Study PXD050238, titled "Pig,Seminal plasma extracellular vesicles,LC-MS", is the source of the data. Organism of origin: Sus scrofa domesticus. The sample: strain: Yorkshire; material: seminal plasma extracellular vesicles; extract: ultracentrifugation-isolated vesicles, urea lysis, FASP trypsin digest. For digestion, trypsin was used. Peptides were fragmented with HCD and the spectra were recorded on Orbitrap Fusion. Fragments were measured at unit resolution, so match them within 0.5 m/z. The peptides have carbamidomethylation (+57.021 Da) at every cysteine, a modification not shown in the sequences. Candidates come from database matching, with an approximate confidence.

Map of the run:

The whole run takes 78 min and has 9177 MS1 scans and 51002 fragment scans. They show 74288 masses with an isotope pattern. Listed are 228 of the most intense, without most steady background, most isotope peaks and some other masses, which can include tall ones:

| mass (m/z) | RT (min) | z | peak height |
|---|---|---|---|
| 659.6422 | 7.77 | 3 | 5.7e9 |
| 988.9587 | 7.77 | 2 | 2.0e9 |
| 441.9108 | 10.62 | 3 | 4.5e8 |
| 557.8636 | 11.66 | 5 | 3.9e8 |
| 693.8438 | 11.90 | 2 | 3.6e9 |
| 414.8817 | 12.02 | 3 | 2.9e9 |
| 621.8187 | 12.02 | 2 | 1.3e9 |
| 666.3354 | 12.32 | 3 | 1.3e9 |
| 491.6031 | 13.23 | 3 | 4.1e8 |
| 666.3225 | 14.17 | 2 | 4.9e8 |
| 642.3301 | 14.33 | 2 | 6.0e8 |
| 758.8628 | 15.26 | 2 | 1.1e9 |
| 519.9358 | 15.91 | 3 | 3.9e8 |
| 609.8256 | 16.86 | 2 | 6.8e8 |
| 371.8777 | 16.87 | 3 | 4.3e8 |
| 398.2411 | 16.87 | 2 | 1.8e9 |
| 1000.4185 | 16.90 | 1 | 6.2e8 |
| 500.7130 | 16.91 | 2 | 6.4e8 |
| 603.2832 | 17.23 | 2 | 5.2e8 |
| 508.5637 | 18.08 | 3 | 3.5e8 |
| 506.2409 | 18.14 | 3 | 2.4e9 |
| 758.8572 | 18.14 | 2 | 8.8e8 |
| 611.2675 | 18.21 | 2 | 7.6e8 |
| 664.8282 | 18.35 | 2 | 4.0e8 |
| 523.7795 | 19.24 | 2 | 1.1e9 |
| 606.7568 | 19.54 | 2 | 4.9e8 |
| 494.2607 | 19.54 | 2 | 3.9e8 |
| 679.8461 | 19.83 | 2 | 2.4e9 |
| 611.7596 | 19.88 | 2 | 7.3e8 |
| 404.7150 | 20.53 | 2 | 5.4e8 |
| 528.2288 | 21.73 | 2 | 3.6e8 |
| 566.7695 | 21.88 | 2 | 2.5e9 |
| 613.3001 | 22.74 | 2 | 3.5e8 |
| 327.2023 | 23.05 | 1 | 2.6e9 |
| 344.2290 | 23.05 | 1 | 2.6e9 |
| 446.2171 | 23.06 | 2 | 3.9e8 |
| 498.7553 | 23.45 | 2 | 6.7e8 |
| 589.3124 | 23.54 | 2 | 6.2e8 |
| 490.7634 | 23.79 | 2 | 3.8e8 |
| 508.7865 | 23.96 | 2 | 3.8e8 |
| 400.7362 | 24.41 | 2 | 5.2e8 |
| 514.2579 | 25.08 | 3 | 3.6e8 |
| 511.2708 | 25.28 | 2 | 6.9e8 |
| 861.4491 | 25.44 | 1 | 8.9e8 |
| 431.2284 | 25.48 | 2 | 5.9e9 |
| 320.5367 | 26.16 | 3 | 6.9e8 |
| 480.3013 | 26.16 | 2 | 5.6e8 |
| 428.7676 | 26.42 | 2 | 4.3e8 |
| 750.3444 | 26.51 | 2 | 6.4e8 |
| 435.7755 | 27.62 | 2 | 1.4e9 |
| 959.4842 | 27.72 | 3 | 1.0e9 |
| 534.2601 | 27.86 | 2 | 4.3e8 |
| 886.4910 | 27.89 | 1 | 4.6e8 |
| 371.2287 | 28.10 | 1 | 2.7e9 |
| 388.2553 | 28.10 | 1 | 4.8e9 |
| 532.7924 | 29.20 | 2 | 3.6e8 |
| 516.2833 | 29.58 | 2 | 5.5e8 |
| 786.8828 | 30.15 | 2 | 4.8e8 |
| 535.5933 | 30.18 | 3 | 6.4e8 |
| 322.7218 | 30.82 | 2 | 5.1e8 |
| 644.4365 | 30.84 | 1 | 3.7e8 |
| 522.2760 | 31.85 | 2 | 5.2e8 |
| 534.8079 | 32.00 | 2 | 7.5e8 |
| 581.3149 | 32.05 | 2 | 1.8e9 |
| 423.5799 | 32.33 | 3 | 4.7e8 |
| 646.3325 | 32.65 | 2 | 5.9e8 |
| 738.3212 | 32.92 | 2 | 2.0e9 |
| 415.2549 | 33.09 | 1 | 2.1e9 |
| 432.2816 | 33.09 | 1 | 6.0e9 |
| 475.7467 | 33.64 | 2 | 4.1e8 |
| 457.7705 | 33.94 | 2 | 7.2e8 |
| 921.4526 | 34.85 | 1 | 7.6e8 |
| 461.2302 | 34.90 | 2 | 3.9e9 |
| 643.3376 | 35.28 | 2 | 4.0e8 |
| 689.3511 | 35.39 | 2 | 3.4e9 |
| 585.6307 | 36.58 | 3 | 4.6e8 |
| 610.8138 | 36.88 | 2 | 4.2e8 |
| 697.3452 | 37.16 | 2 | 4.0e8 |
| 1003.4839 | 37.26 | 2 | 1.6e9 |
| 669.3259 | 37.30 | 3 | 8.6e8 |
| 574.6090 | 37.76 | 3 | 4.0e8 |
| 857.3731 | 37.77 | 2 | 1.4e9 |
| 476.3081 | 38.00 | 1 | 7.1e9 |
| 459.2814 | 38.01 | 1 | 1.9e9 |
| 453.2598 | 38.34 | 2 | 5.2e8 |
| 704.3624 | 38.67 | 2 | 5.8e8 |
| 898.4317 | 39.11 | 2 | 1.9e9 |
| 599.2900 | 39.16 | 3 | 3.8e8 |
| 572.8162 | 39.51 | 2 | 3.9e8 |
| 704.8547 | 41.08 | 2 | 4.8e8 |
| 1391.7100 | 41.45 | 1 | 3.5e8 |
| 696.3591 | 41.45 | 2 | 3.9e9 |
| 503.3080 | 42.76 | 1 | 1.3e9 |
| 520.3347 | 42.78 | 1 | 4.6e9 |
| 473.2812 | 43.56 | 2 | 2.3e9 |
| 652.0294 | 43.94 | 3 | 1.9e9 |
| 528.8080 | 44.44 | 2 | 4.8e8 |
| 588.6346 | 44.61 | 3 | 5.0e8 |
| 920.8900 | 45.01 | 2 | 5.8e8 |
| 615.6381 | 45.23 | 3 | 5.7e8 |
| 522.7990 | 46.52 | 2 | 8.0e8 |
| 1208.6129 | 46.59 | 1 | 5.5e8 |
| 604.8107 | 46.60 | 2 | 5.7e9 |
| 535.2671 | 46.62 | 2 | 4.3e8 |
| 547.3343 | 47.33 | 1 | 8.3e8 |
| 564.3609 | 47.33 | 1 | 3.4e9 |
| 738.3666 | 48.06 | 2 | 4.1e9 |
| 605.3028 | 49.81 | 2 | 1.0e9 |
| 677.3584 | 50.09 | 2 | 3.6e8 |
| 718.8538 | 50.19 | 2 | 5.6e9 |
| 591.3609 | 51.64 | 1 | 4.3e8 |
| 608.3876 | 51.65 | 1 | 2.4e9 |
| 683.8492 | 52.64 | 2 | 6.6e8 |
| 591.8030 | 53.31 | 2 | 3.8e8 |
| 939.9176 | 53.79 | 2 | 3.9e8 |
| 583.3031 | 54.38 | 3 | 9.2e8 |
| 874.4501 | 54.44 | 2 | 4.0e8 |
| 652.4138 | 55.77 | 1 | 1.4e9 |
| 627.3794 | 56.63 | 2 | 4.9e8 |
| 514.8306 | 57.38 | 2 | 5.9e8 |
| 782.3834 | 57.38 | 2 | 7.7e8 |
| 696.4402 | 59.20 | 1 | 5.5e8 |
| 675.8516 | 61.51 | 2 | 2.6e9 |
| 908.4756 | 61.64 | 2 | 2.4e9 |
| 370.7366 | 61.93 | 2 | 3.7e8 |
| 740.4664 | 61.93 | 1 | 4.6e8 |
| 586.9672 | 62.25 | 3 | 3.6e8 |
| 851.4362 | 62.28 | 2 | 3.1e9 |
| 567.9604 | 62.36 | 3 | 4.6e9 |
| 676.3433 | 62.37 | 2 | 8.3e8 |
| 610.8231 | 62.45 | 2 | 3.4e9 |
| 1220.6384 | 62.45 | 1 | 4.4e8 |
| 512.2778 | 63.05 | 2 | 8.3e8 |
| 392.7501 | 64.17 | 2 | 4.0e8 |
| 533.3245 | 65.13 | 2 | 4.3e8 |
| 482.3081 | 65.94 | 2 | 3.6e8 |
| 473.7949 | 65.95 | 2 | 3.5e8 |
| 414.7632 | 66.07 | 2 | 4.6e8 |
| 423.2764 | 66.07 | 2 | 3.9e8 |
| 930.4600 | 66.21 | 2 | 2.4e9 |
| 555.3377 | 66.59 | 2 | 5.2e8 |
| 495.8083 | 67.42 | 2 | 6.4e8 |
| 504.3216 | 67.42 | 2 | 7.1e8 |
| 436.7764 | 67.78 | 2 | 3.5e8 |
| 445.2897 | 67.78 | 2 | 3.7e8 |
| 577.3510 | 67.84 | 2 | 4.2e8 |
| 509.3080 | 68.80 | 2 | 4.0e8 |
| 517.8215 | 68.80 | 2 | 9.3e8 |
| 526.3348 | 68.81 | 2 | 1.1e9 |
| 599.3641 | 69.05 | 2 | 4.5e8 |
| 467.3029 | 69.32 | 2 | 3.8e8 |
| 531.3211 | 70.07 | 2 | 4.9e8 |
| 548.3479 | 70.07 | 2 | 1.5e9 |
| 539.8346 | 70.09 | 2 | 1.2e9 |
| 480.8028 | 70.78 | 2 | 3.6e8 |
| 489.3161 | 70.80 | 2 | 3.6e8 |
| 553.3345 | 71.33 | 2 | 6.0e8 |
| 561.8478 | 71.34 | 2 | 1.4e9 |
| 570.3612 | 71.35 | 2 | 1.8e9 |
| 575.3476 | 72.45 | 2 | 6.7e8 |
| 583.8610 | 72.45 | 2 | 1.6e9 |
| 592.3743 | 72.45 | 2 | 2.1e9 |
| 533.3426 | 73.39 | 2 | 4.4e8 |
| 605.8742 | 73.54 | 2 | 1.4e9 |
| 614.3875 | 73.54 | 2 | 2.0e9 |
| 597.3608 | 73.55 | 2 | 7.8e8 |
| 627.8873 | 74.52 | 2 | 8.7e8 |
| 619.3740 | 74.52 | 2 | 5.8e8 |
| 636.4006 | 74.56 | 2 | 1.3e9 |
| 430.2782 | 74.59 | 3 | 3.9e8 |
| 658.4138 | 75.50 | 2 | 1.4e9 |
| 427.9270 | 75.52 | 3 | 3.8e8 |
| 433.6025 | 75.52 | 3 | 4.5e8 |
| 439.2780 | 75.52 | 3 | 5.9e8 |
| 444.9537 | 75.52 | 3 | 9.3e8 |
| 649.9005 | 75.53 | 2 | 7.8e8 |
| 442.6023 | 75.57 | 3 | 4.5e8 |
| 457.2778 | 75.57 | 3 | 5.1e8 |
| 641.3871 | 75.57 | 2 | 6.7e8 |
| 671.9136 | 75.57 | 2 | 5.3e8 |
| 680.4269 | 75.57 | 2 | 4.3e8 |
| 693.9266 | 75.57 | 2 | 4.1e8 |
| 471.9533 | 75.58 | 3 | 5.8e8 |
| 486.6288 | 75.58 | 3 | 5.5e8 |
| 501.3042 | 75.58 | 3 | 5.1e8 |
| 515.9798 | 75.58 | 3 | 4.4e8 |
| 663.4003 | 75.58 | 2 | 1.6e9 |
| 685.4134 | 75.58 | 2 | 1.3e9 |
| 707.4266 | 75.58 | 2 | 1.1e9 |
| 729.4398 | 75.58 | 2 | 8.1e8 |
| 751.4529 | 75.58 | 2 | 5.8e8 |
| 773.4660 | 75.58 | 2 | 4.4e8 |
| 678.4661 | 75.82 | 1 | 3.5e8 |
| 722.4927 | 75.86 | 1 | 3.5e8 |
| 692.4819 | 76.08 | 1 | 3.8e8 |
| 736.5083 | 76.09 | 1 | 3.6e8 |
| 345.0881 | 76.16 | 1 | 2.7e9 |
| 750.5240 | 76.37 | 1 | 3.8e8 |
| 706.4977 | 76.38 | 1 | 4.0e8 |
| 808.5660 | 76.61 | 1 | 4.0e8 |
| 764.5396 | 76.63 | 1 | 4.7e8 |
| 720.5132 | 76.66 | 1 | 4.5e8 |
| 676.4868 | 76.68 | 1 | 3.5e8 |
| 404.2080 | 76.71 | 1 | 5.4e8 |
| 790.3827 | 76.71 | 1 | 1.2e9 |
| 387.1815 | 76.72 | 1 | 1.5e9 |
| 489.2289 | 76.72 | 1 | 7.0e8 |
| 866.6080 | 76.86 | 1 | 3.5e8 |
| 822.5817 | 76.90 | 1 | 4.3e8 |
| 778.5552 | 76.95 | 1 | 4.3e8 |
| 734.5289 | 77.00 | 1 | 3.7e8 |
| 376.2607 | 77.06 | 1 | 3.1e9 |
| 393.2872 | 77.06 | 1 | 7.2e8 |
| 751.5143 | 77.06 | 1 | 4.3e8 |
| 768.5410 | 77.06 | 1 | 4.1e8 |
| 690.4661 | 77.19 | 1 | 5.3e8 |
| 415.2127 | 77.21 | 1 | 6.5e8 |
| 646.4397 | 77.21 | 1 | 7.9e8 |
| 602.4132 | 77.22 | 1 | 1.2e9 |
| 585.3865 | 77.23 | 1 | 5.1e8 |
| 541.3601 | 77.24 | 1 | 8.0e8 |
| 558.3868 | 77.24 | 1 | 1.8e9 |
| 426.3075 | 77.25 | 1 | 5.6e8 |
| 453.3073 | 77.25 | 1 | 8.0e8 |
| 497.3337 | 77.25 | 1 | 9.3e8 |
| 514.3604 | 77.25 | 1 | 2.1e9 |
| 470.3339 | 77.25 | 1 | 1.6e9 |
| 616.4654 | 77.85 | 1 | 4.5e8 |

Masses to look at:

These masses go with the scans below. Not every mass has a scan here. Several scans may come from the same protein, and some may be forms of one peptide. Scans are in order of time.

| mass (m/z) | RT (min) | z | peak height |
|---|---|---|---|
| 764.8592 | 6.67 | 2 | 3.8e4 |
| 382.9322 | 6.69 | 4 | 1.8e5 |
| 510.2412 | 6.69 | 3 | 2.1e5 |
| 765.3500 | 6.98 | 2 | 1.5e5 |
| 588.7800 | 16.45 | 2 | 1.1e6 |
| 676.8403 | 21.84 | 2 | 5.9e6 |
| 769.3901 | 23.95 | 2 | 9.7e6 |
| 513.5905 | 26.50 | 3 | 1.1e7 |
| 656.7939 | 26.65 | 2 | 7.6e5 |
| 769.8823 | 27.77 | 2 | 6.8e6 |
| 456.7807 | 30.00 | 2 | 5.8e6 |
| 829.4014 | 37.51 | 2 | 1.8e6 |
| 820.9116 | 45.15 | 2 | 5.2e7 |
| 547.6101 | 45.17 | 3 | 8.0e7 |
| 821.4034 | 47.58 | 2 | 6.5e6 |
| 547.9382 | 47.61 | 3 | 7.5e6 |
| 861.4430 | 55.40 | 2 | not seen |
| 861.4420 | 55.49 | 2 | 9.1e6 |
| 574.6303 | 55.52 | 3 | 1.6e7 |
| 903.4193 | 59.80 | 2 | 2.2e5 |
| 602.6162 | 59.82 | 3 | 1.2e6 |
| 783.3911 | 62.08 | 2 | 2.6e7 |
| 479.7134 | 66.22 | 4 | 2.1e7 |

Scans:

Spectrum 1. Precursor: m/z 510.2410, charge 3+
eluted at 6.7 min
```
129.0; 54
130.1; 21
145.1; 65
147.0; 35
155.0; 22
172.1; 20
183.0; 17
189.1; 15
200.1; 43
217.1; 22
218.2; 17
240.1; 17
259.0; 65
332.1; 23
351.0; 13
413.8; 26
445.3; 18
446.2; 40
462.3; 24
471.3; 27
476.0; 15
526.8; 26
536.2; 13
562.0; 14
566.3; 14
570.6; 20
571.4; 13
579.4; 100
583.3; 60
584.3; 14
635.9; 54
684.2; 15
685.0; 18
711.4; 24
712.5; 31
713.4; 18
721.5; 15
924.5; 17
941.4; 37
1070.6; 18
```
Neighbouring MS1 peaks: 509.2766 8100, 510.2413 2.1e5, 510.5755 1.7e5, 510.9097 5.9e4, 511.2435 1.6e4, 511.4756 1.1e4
Ions assigned:
147.0	y1
332.1	y3
446.2	y4
583.3	y5
711.4	y6
413.8	y7^2+
941.4	y8
471.3	y8^2+
536.2	y9^2+
579.4	y10^2+
635.9	y11^2+
721.5	y13^2+
145.1	b2
259.0	b3
129.0	y1-18
200.1	y2-18
566.3	y5-17
526.8	y9-18^2+
462.3	y8-18^2+ or y12^3+
584.3	y5 isotope
Peptide call: SGNLSEDDKHNNAK (very strong)
Source protein: Plastin-3 (PLS3, A0A4X1V9E1)

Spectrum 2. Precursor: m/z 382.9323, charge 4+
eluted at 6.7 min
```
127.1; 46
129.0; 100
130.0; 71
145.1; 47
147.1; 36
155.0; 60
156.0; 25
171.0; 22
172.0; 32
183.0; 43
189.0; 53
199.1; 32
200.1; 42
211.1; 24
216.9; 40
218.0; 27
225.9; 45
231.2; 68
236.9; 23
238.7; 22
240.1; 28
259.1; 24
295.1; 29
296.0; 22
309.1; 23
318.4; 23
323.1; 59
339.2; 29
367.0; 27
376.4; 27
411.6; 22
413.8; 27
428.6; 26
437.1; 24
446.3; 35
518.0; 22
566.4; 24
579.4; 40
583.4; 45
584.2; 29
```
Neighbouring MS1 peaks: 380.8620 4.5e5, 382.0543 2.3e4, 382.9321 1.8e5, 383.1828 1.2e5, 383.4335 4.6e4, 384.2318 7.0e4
The same neutral mass as scan 1, in a different charge state and at about the same time. The peaks in common include scan 1's b2, b3, y1, y4, y5, y7^2+ and y10^2+.
Ions assigned:
147.1	y1
446.3	y4
583.4	y5
413.8	y7^2+
579.4	y10^2+
145.1	b2
259.1	b3
127.1	b2-18
231.2	a3
Peptide call: SGNLSEDDKHNNAK (very strong)
Source protein: Plastin-3 (PLS3, A0A4X1V9E1)

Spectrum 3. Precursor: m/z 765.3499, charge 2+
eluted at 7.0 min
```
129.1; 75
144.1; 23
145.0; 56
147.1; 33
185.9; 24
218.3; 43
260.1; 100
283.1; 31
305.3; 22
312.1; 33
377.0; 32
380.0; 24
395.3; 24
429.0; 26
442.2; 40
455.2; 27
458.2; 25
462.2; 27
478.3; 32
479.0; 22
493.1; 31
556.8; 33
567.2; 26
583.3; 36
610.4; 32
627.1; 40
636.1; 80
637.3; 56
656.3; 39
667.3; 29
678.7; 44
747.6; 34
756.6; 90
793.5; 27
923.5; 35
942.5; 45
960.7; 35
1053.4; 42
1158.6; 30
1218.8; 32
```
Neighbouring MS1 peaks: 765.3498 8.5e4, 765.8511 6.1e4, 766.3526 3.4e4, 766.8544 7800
Ions assigned:
147.1	y1
218.3	y2
583.3	y5
636.1	y11^2+
145.0	b2
260.1	b3
129.1	y1-18
462.2	y8-18^2+
442.2	b5-18
756.6	prec-18^2+
Peptide call: SGN[Deamidated]LSEDDKHNNAK (weak)
Source protein: Plastin-3 (PLS3, A0A4X1V9E1), if the peptide is right

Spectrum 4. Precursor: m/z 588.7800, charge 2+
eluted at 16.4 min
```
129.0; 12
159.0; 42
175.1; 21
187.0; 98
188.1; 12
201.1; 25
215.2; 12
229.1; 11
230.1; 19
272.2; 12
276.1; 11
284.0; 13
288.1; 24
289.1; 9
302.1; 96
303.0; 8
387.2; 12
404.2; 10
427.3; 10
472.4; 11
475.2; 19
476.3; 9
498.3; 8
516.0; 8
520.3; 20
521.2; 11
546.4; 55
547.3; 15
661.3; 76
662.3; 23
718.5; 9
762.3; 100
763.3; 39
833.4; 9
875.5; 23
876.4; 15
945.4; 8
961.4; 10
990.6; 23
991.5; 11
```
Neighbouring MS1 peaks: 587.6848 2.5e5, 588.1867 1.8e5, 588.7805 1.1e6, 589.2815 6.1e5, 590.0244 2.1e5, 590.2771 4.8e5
Ions assigned:
175.1	y1
276.1	y2
404.2	y3
475.2	y4
546.4	y5
661.3	y6
762.3	y7
875.5	y8
990.6	y9
187.0	b2
302.1	b3
516.0	b5
498.3	b5-18
159.0	a2
387.2	a4 or y3-17
547.3	y5 isotope
662.3	y6 isotope
763.3	y7 isotope
876.4	y8 isotope
991.5	y9 isotope
Peptide call: DADLTN[Deamidated]AAQTR (strong)
Source protein: GDP-L-fucose synthase (GFUS, A0A5G2R675)

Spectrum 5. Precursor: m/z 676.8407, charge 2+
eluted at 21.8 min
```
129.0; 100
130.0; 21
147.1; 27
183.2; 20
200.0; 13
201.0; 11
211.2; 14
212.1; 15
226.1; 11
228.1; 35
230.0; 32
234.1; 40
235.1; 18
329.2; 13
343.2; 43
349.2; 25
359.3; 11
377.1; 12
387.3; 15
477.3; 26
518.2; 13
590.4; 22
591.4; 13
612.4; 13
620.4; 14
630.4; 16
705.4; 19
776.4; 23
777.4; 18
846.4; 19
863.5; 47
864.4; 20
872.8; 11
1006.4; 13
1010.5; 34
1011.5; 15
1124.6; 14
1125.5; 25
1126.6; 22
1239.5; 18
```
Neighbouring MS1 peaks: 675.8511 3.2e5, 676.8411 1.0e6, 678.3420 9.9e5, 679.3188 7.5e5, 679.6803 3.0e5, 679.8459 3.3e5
Ions assigned:
147.1	y1
234.1	y2
349.2	y3
477.3	y4
590.4	y5
705.4	y6
776.4	y7
863.5	y8
1010.5	y9
1125.5	y10
1239.5	y11
620.4	y11^2+
228.1	b2
343.2	b3
129.0	y1-18
846.4	y8-17
211.2	b2-17
200.0	a2
864.4	y8 isotope
1011.5	y9 isotope
1126.6	y10 isotope
Peptide call: INN[Deamidated]FSADIKDSK (very strong)
Source protein: a variant or close relative of Plastin-3 (PLS3, A0A4X1V9E1)

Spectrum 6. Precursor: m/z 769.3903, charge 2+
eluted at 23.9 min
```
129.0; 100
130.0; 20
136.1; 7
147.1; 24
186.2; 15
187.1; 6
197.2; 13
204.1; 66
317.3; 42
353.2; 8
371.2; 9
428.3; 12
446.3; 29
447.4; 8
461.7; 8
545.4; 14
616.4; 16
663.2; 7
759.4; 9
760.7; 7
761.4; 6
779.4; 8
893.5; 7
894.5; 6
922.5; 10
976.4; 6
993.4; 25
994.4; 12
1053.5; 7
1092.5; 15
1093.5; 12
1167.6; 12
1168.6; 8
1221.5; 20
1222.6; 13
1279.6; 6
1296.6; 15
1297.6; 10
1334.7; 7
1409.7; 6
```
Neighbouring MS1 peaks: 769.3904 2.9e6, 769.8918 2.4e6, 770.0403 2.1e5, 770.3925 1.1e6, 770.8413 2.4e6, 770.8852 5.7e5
Ions assigned:
147.1	y1
204.1	y2
317.3	y3
446.3	y4
545.4	y5
616.4	y6
779.4	y7
893.5	y8
1053.5	y9
1167.6	y10
1296.6	y11
1409.7	y12
371.2	b3
759.4	b6
922.5	b7
461.7	b7^2+
993.4	b8
1092.5	b9
1221.5	b10
1334.7	b11
129.0	y1-18
186.2	y2-18
428.3	y4-18
761.4	y7-18
1279.6	y11-17
353.2	b3-18
976.4	b8-17
136.1	Imm-Y
994.4	b8 isotope
1093.5	b9 isotope
1168.6	y10 isotope
1222.6	b10 isotope
1297.6	y11 isotope
Peptide call: KLENCNYAVELGK (weak) or KIENCNYAVELGK (weak)
The I/L forms fit the peaks equally well.
Source protein: Plastin-3 (PLS3, A0A4X1V9E1)

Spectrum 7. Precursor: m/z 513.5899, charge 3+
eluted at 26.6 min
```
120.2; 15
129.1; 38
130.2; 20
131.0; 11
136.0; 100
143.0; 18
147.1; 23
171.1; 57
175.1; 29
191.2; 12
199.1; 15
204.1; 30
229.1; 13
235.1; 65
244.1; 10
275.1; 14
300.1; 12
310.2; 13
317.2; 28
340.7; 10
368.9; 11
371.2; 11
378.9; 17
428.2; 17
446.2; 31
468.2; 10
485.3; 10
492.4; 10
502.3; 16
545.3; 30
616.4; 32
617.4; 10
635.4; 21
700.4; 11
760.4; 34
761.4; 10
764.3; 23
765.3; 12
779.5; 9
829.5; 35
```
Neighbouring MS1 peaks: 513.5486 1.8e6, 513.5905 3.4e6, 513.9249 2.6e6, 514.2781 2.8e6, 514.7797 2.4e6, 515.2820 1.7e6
Ions assigned:
147.1	y1
204.1	y2
317.2	y3
446.2	y4
545.3	y5
616.4	y6
779.5	y7
371.2	b3
485.3	b4
760.4	b6
129.1	y1-18
428.2	y4-18
468.2	b4-17
136.0	Imm-Y
617.4	y6 isotope
761.4	b6 isotope
Peptide call: KLENCN[Deamidated]YAVELGK (moderate) or KIENCN[Deamidated]YAVELGK (very weak) or KLEN[Deamidated]CNYAVELGK (very weak)
Source protein: Plastin-3 (PLS3, A0A4X1V9E1)

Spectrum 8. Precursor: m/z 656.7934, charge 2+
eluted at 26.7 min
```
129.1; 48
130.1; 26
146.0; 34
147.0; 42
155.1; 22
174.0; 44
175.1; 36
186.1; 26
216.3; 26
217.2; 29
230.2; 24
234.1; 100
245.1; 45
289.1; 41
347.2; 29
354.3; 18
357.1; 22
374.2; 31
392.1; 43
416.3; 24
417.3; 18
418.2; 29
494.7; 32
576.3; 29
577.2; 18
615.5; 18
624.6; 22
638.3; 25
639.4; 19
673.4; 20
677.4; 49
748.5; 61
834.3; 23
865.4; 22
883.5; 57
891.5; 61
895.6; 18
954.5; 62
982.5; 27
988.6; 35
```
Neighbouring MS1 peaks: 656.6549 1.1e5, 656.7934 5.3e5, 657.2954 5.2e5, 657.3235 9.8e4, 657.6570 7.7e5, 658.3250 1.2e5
Ions assigned:
147.0	y1
234.1	y2
347.2	y3
576.3	y5
677.4	y6
748.5	y7
895.6	y8
174.0	b1
289.1	b2
418.2	b3
129.1	y1-18
217.2	y2-17
146.0	a1
Peptide call: [Acetyl]-MDEM[Oxidation]ATTQISK (very strong)
Source protein: Plastin-3 (PLS3, A0A4X1V9E1)

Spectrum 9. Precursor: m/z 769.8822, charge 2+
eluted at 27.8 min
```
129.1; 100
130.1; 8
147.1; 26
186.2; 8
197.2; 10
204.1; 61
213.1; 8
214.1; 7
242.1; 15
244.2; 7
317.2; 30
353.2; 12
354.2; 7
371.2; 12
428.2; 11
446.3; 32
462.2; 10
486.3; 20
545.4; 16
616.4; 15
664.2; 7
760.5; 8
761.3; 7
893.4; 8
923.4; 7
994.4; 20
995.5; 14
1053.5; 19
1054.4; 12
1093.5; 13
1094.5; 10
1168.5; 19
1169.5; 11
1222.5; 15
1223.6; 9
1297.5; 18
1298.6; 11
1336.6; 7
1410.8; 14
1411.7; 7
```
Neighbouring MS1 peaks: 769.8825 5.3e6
Ions assigned:
147.1	y1
204.1	y2
317.2	y3
446.3	y4
545.4	y5
616.4	y6
893.4	y8
1053.5	y9
1168.5	y10
1297.5	y11
1410.8	y12
242.1	b2
371.2	b3
486.3	b4
760.5	b6
923.4	b7
462.2	b7^2+
994.4	b8
1093.5	b9
1222.5	b10
129.1	y1-18
186.2	y2-18
428.2	y4-18
353.2	b3-18
995.5	b8 isotope
1054.4	y9 isotope
1094.5	b9 isotope
1169.5	y10 isotope
1223.6	b10 isotope
1298.6	y11 isotope
1411.7	y12 isotope
Peptide call: KLEN[Deamidated]CNYAVELGK (moderate) or KIEN[Deamidated]CNYAVELGK (very weak)
The I/L forms fit the peaks equally well.
Source protein: Plastin-3 (PLS3, A0A4X1V9E1)

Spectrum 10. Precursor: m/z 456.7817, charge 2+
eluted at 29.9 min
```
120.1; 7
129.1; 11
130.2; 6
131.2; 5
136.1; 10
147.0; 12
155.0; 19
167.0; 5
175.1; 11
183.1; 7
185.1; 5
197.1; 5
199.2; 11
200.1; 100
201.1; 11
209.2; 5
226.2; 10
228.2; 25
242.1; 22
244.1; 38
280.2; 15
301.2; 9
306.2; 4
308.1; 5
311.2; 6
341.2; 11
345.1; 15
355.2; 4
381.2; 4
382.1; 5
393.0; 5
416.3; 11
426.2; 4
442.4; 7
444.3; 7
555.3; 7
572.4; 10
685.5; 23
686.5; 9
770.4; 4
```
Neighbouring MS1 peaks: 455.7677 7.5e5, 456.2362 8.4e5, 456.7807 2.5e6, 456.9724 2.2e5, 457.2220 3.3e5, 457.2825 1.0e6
Ions assigned:
147.0	y1
244.1	y2
301.2	y5^2+
200.1	b2
555.3	b5
129.1	y1-18
226.2	y2-18
341.2	y3-17
183.1	b2-17
Peptide call: KAIELNPK (very strong)
Source protein: Regulator of microtubule dynamics protein 1 (RMDN1, A0A8D1TV70)

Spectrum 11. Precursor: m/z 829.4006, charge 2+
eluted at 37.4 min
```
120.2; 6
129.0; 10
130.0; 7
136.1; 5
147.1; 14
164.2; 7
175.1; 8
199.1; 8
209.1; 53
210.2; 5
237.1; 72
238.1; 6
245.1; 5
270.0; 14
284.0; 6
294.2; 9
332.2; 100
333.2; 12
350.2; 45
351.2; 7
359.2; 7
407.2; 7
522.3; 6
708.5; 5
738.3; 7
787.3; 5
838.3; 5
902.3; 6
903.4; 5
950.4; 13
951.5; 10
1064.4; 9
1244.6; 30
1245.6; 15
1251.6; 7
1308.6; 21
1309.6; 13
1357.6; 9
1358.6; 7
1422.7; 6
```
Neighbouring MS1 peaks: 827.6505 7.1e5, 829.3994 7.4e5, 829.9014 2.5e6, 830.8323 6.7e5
Ions assigned:
147.1	y1
294.2	y2
407.2	y3
522.3	y4
738.3	y6
950.4	y8
1064.4	y9
1308.6	y11
237.1	b2
350.2	b3
708.5	b6
1251.6	b11
129.0	y1-18
332.2	b3-18
787.3	b7-18
902.3	b8-18
209.1	a2
120.2	Imm-F
351.2	b3 isotope
951.5	y8 isotope
1309.6	y11 isotope
Peptide call: HVIPM[Oxidation]NPN[Deamidated]TDDLFK (strong)
Source protein: Plastin-3 (PLS3, A0A4X1V9E1)

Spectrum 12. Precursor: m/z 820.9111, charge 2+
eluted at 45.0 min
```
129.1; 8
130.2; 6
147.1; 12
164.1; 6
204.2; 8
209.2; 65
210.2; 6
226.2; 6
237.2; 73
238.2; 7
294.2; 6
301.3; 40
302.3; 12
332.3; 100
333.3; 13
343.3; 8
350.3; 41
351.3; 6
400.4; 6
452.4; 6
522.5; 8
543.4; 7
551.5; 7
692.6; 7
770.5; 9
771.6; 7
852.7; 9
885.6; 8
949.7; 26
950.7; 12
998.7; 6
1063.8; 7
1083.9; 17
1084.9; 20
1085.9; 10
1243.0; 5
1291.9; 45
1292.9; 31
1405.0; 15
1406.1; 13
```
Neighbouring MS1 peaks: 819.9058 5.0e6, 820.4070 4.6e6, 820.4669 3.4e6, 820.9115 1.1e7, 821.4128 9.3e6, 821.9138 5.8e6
Compared with scan 11, the neutral mass is about 16.98 Da lighter. The peaks in common include that scan's b2, b3, y1, y2 and y4. Shifted by that mass: scan 11's y11 to 1291.9.
Ions assigned:
147.1	y1
294.2	y2
522.5	y4
852.7	y7
949.7	y8
1063.8	y9
1291.9	y11
1405.0	y12
237.2	b2
350.3	b3
692.6	b6
452.4	b8^2+
129.1	y1-18
332.3	b3-18
885.6	b8-18
209.2	a2
351.3	b3 isotope
950.7	y8 isotope
1292.9	y11 isotope
1406.1	y12 isotope
Peptide call: HVIPMNPNTDDLFK (very strong)
Source protein: Plastin-3 (PLS3, A0A4X1V9E1)

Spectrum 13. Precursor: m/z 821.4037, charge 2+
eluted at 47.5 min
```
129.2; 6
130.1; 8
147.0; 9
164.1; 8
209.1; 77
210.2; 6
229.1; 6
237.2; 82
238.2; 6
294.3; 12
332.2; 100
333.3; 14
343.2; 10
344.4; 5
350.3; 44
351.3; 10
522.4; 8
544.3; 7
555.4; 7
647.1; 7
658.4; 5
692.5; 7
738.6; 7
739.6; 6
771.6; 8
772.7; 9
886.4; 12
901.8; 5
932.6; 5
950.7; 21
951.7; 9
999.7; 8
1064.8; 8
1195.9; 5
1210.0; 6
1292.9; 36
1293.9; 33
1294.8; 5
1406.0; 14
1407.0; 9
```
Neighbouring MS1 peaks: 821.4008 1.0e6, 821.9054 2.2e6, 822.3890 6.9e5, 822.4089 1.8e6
Against scan 12, this peptide measures about 0.99 Da heavier. Recurring here: that scan's b2, b3, b6, y1, y2 and y4.
Ions assigned:
147.0	y1
294.3	y2
522.4	y4
738.6	y6
950.7	y8
1064.8	y9
1195.9	y10
1292.9	y11
647.1	y11^2+
1406.0	y12
237.2	b2
350.3	b3
692.5	b6
129.2	y1-18
130.1	y1-17
932.6	y8-18
332.2	b3-18
771.6	b7-18
772.7	b7-17
886.4	b8-18
209.1	a2
351.3	b3 isotope
951.7	y8 isotope
1293.9	y11 isotope
1407.0	y12 isotope
Peptide call: HVIPMNPN[Deamidated]TDDLFK (strong)
Source protein: Plastin-3 (PLS3, A0A4X1V9E1)

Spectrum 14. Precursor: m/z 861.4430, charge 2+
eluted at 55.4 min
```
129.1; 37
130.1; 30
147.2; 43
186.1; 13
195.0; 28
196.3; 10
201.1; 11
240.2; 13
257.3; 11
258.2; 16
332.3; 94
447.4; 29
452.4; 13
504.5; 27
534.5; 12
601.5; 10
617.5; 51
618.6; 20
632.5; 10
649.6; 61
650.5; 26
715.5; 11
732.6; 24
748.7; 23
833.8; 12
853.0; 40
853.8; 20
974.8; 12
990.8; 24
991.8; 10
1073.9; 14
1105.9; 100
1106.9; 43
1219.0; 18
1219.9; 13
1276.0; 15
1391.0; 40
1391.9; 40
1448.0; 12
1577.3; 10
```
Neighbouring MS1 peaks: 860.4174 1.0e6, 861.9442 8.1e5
Ions assigned:
147.2	y1
332.3	y3
447.4	y4
504.5	y5
617.5	y6
732.6	y7
974.8	y9
1073.9	y10
534.5	b4
649.6	b5
748.7	b6
990.8	b8
1105.9	b9
1219.0	b10
1276.0	b11
1391.0	b12
1448.0	b13
257.3	y2-18
715.5	y7-17
632.5	b5-17
833.8	a7
129.1	a1 or y1-18
618.6	y6 isotope
650.5	b5 isotope
991.8	b8 isotope
1106.9	b9 isotope
1219.9	b10 isotope
1391.9	b12 isotope
Peptide call: RYTLN[Deamidated]VLEDLGDGQK (very strong)
Source protein: Plastin-3 (PLS3, A0A4X1V9E1)

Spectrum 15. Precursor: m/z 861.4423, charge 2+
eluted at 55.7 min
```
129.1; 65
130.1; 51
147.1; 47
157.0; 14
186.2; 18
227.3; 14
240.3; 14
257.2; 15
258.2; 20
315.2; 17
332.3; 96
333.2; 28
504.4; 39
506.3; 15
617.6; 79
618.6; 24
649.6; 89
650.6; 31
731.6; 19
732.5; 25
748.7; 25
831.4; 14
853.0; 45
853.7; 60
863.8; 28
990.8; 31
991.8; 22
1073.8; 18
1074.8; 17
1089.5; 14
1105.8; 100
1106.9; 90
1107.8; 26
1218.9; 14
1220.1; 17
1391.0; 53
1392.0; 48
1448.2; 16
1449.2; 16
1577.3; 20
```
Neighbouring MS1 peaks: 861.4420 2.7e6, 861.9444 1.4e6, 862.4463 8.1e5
The same precursor as scan 14 and at about the same time. The peaks in common include scan 14's b12, b13, y1, y3, y5, y6, y7 and y10.
Ions assigned:
147.1	y1
332.3	y3
504.4	y5
617.6	y6
732.5	y7
1073.8	y10
649.6	b5
748.7	b6
990.8	b8
1105.8	b9
1218.9	b10
1391.0	b12
1448.2	b13
257.2	y2-18
258.2	y2-17
731.6	b6-17
506.3	a4
618.6	y6 isotope
650.6	b5 isotope
991.8	b8 isotope
1392.0	b12 isotope
1449.2	b13 isotope
Peptide call: RYTLN[Deamidated]VLEDLGDGQK (strong)
Source protein: Plastin-3 (PLS3, A0A4X1V9E1)

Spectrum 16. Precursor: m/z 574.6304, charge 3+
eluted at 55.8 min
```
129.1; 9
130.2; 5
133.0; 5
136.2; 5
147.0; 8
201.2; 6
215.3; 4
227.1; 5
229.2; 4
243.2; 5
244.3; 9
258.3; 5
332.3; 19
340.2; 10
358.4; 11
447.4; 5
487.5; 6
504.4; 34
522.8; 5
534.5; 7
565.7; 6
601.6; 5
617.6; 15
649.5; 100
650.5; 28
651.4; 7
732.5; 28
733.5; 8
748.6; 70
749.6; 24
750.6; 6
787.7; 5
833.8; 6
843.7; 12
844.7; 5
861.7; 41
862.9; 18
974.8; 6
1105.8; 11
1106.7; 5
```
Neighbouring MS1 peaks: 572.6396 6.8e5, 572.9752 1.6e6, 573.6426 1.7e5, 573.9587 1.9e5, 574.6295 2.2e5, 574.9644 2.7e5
The same neutral mass as scan 15, at another charge and at about the same time. The peaks in common include scan 15's b5, b6, b9, y3, y5, y6 and y7.
Ions assigned:
332.3	y3
447.4	y4
504.4	y5
617.6	y6
732.5	y7
974.8	y9
534.5	b4
649.5	b5
748.6	b6
861.7	b7
1105.8	b9
258.3	y2-17
843.7	b7-18
136.2	Imm-Y
650.5	b5 isotope
733.5	y7 isotope
749.6	b6 isotope
844.7	b7-18 isotope
862.9	b7 isotope
1106.7	b9 isotope
Peptide call: RYTLN[Deamidated]VLEDLGDGQK (very strong)
Source protein: Plastin-3 (PLS3, A0A4X1V9E1)

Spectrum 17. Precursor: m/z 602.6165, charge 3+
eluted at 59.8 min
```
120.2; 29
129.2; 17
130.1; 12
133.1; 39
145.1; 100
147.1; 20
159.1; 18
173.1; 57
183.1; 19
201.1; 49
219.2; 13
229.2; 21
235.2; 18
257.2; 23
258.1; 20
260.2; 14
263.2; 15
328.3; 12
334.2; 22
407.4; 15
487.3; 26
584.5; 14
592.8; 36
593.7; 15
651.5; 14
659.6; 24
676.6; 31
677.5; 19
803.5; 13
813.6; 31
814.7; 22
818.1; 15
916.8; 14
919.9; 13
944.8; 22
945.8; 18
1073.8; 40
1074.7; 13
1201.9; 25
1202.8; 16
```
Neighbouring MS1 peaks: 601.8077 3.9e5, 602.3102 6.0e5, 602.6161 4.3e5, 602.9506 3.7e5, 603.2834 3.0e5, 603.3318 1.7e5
Ions assigned:
676.6	y5
813.6	y6
407.4	y6^2+
944.8	y7
1073.8	y8
1201.9	y9
173.1	b2
145.1	a2
120.2	Imm-F
159.1	Imm-W
1074.7	y8 isotope
1202.8	y9 isotope
Peptide call: TAADFVQEMHSVWER (strong)
Source protein: Small integral membrane protein 5 (A0A8D1TRJ4)

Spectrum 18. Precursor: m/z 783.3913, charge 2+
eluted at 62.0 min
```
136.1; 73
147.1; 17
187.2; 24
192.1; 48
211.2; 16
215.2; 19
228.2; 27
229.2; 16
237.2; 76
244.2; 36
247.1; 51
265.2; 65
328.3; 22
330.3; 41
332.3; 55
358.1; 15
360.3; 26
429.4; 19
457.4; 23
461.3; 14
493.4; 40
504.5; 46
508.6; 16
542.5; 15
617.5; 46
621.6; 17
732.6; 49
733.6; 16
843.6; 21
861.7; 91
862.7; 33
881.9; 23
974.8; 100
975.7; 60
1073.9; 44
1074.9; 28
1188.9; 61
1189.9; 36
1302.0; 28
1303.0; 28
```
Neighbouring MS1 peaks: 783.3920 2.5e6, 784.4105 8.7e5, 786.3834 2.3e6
Against scan 16, the neutral mass is about 156.10 Da lighter. Shared peaks include that scan's y3, y5, y6, y7 and y9. Shifted by that mass: scan 16's b5 to 493.4 (b4 here).
Ions assigned:
147.1	y1
332.3	y3
504.5	y5
617.5	y6
732.6	y7
861.7	y8
974.8	y9
1073.9	y10
1188.9	y11
1302.0	y12
265.2	b2
493.4	b4
429.4	y4-18
358.1	y7-18^2+
843.6	y8-18
360.3	b3-18
237.2	a2
733.6	y7 isotope
862.7	y8 isotope
975.7	y9 isotope
1074.9	y10 isotope
1189.9	y11 isotope
1303.0	y12 isotope
Peptide call: YTLN[Deamidated]VLEDLGDGQK (very strong)
Source protein: Plastin-3 (PLS3, A0A4X1V9E1)

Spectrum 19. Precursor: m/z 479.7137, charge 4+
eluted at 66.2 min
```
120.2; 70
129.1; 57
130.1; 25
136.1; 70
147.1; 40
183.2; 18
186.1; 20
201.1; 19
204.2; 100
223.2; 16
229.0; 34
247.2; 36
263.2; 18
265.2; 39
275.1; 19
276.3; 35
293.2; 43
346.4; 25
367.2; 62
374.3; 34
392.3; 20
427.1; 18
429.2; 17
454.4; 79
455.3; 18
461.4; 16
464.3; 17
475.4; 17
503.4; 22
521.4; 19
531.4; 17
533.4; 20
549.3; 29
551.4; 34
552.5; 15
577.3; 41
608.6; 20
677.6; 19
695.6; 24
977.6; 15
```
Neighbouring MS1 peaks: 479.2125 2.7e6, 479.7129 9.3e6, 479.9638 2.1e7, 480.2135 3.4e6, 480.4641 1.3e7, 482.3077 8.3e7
Ions assigned: no assignments
Peptide call: not identified

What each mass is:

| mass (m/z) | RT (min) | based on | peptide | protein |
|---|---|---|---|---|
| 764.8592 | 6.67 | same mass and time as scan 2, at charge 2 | SGNLSEDDKHNNAK | PLS3 |
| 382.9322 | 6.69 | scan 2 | SGNLSEDDKHNNAK | PLS3 |
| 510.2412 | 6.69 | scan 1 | SGNLSEDDKHNNAK | PLS3 |
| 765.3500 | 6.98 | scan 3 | SGN[Deamidated]LSEDDKHNNAK (only a guess) | PLS3, if the peptide is right |
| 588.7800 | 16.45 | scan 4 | DADLTN[Deamidated]AAQTR | GFUS |
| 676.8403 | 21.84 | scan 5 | INN[Deamidated]FSADIKDSK | a variant or close relative of PLS3 |
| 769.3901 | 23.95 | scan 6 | KLENCNYAVELGK (I or L uncertain) | PLS3 |
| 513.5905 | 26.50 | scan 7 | KLENCN[Deamidated]YAVELGK (site uncertain) | PLS3 |
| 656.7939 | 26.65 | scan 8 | [Acetyl]-MDEM[Oxidation]ATTQISK | PLS3 |
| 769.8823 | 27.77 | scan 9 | KLEN[Deamidated]CNYAVELGK (I or L uncertain) | PLS3 |
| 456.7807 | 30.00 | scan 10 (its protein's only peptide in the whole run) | KAIELNPK | RMDN1 (rests on one peptide) |
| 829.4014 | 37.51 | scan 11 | HVIPM[Oxidation]NPN[Deamidated]TDDLFK | PLS3 |
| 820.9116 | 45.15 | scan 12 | HVIPMNPNTDDLFK | PLS3 |
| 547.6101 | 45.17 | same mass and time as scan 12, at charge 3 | HVIPMNPNTDDLFK | PLS3 |
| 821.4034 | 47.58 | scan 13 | HVIPMNPN[Deamidated]TDDLFK | PLS3 |
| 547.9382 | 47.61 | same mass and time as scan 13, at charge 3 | HVIPMNPN[Deamidated]TDDLFK | PLS3 |
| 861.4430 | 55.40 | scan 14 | RYTLN[Deamidated]VLEDLGDGQK | PLS3 |
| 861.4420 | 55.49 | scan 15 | RYTLN[Deamidated]VLEDLGDGQK | PLS3 |
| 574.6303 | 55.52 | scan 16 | RYTLN[Deamidated]VLEDLGDGQK | PLS3 |
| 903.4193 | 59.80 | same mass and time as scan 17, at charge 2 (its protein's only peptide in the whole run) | TAADFVQEMHSVWER | Small integral membrane protein 5 (A0A8D1TRJ4) (rests on one peptide) |
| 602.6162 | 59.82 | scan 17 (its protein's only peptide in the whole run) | TAADFVQEMHSVWER | Small integral membrane protein 5 (A0A8D1TRJ4) (rests on one peptide) |
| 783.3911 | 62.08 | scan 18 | YTLN[Deamidated]VLEDLGDGQK | PLS3 |
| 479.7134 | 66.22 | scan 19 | no label | - |

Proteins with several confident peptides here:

- Scans 1, 2, 5, 6, 7, 8, 9, 11, 12, 13, 14, 15, 16 and 18: 7 peptides of Plastin-3 (PLS3, A0A4X1V9E1) or of its close relatives. Scan 3 may belong here too.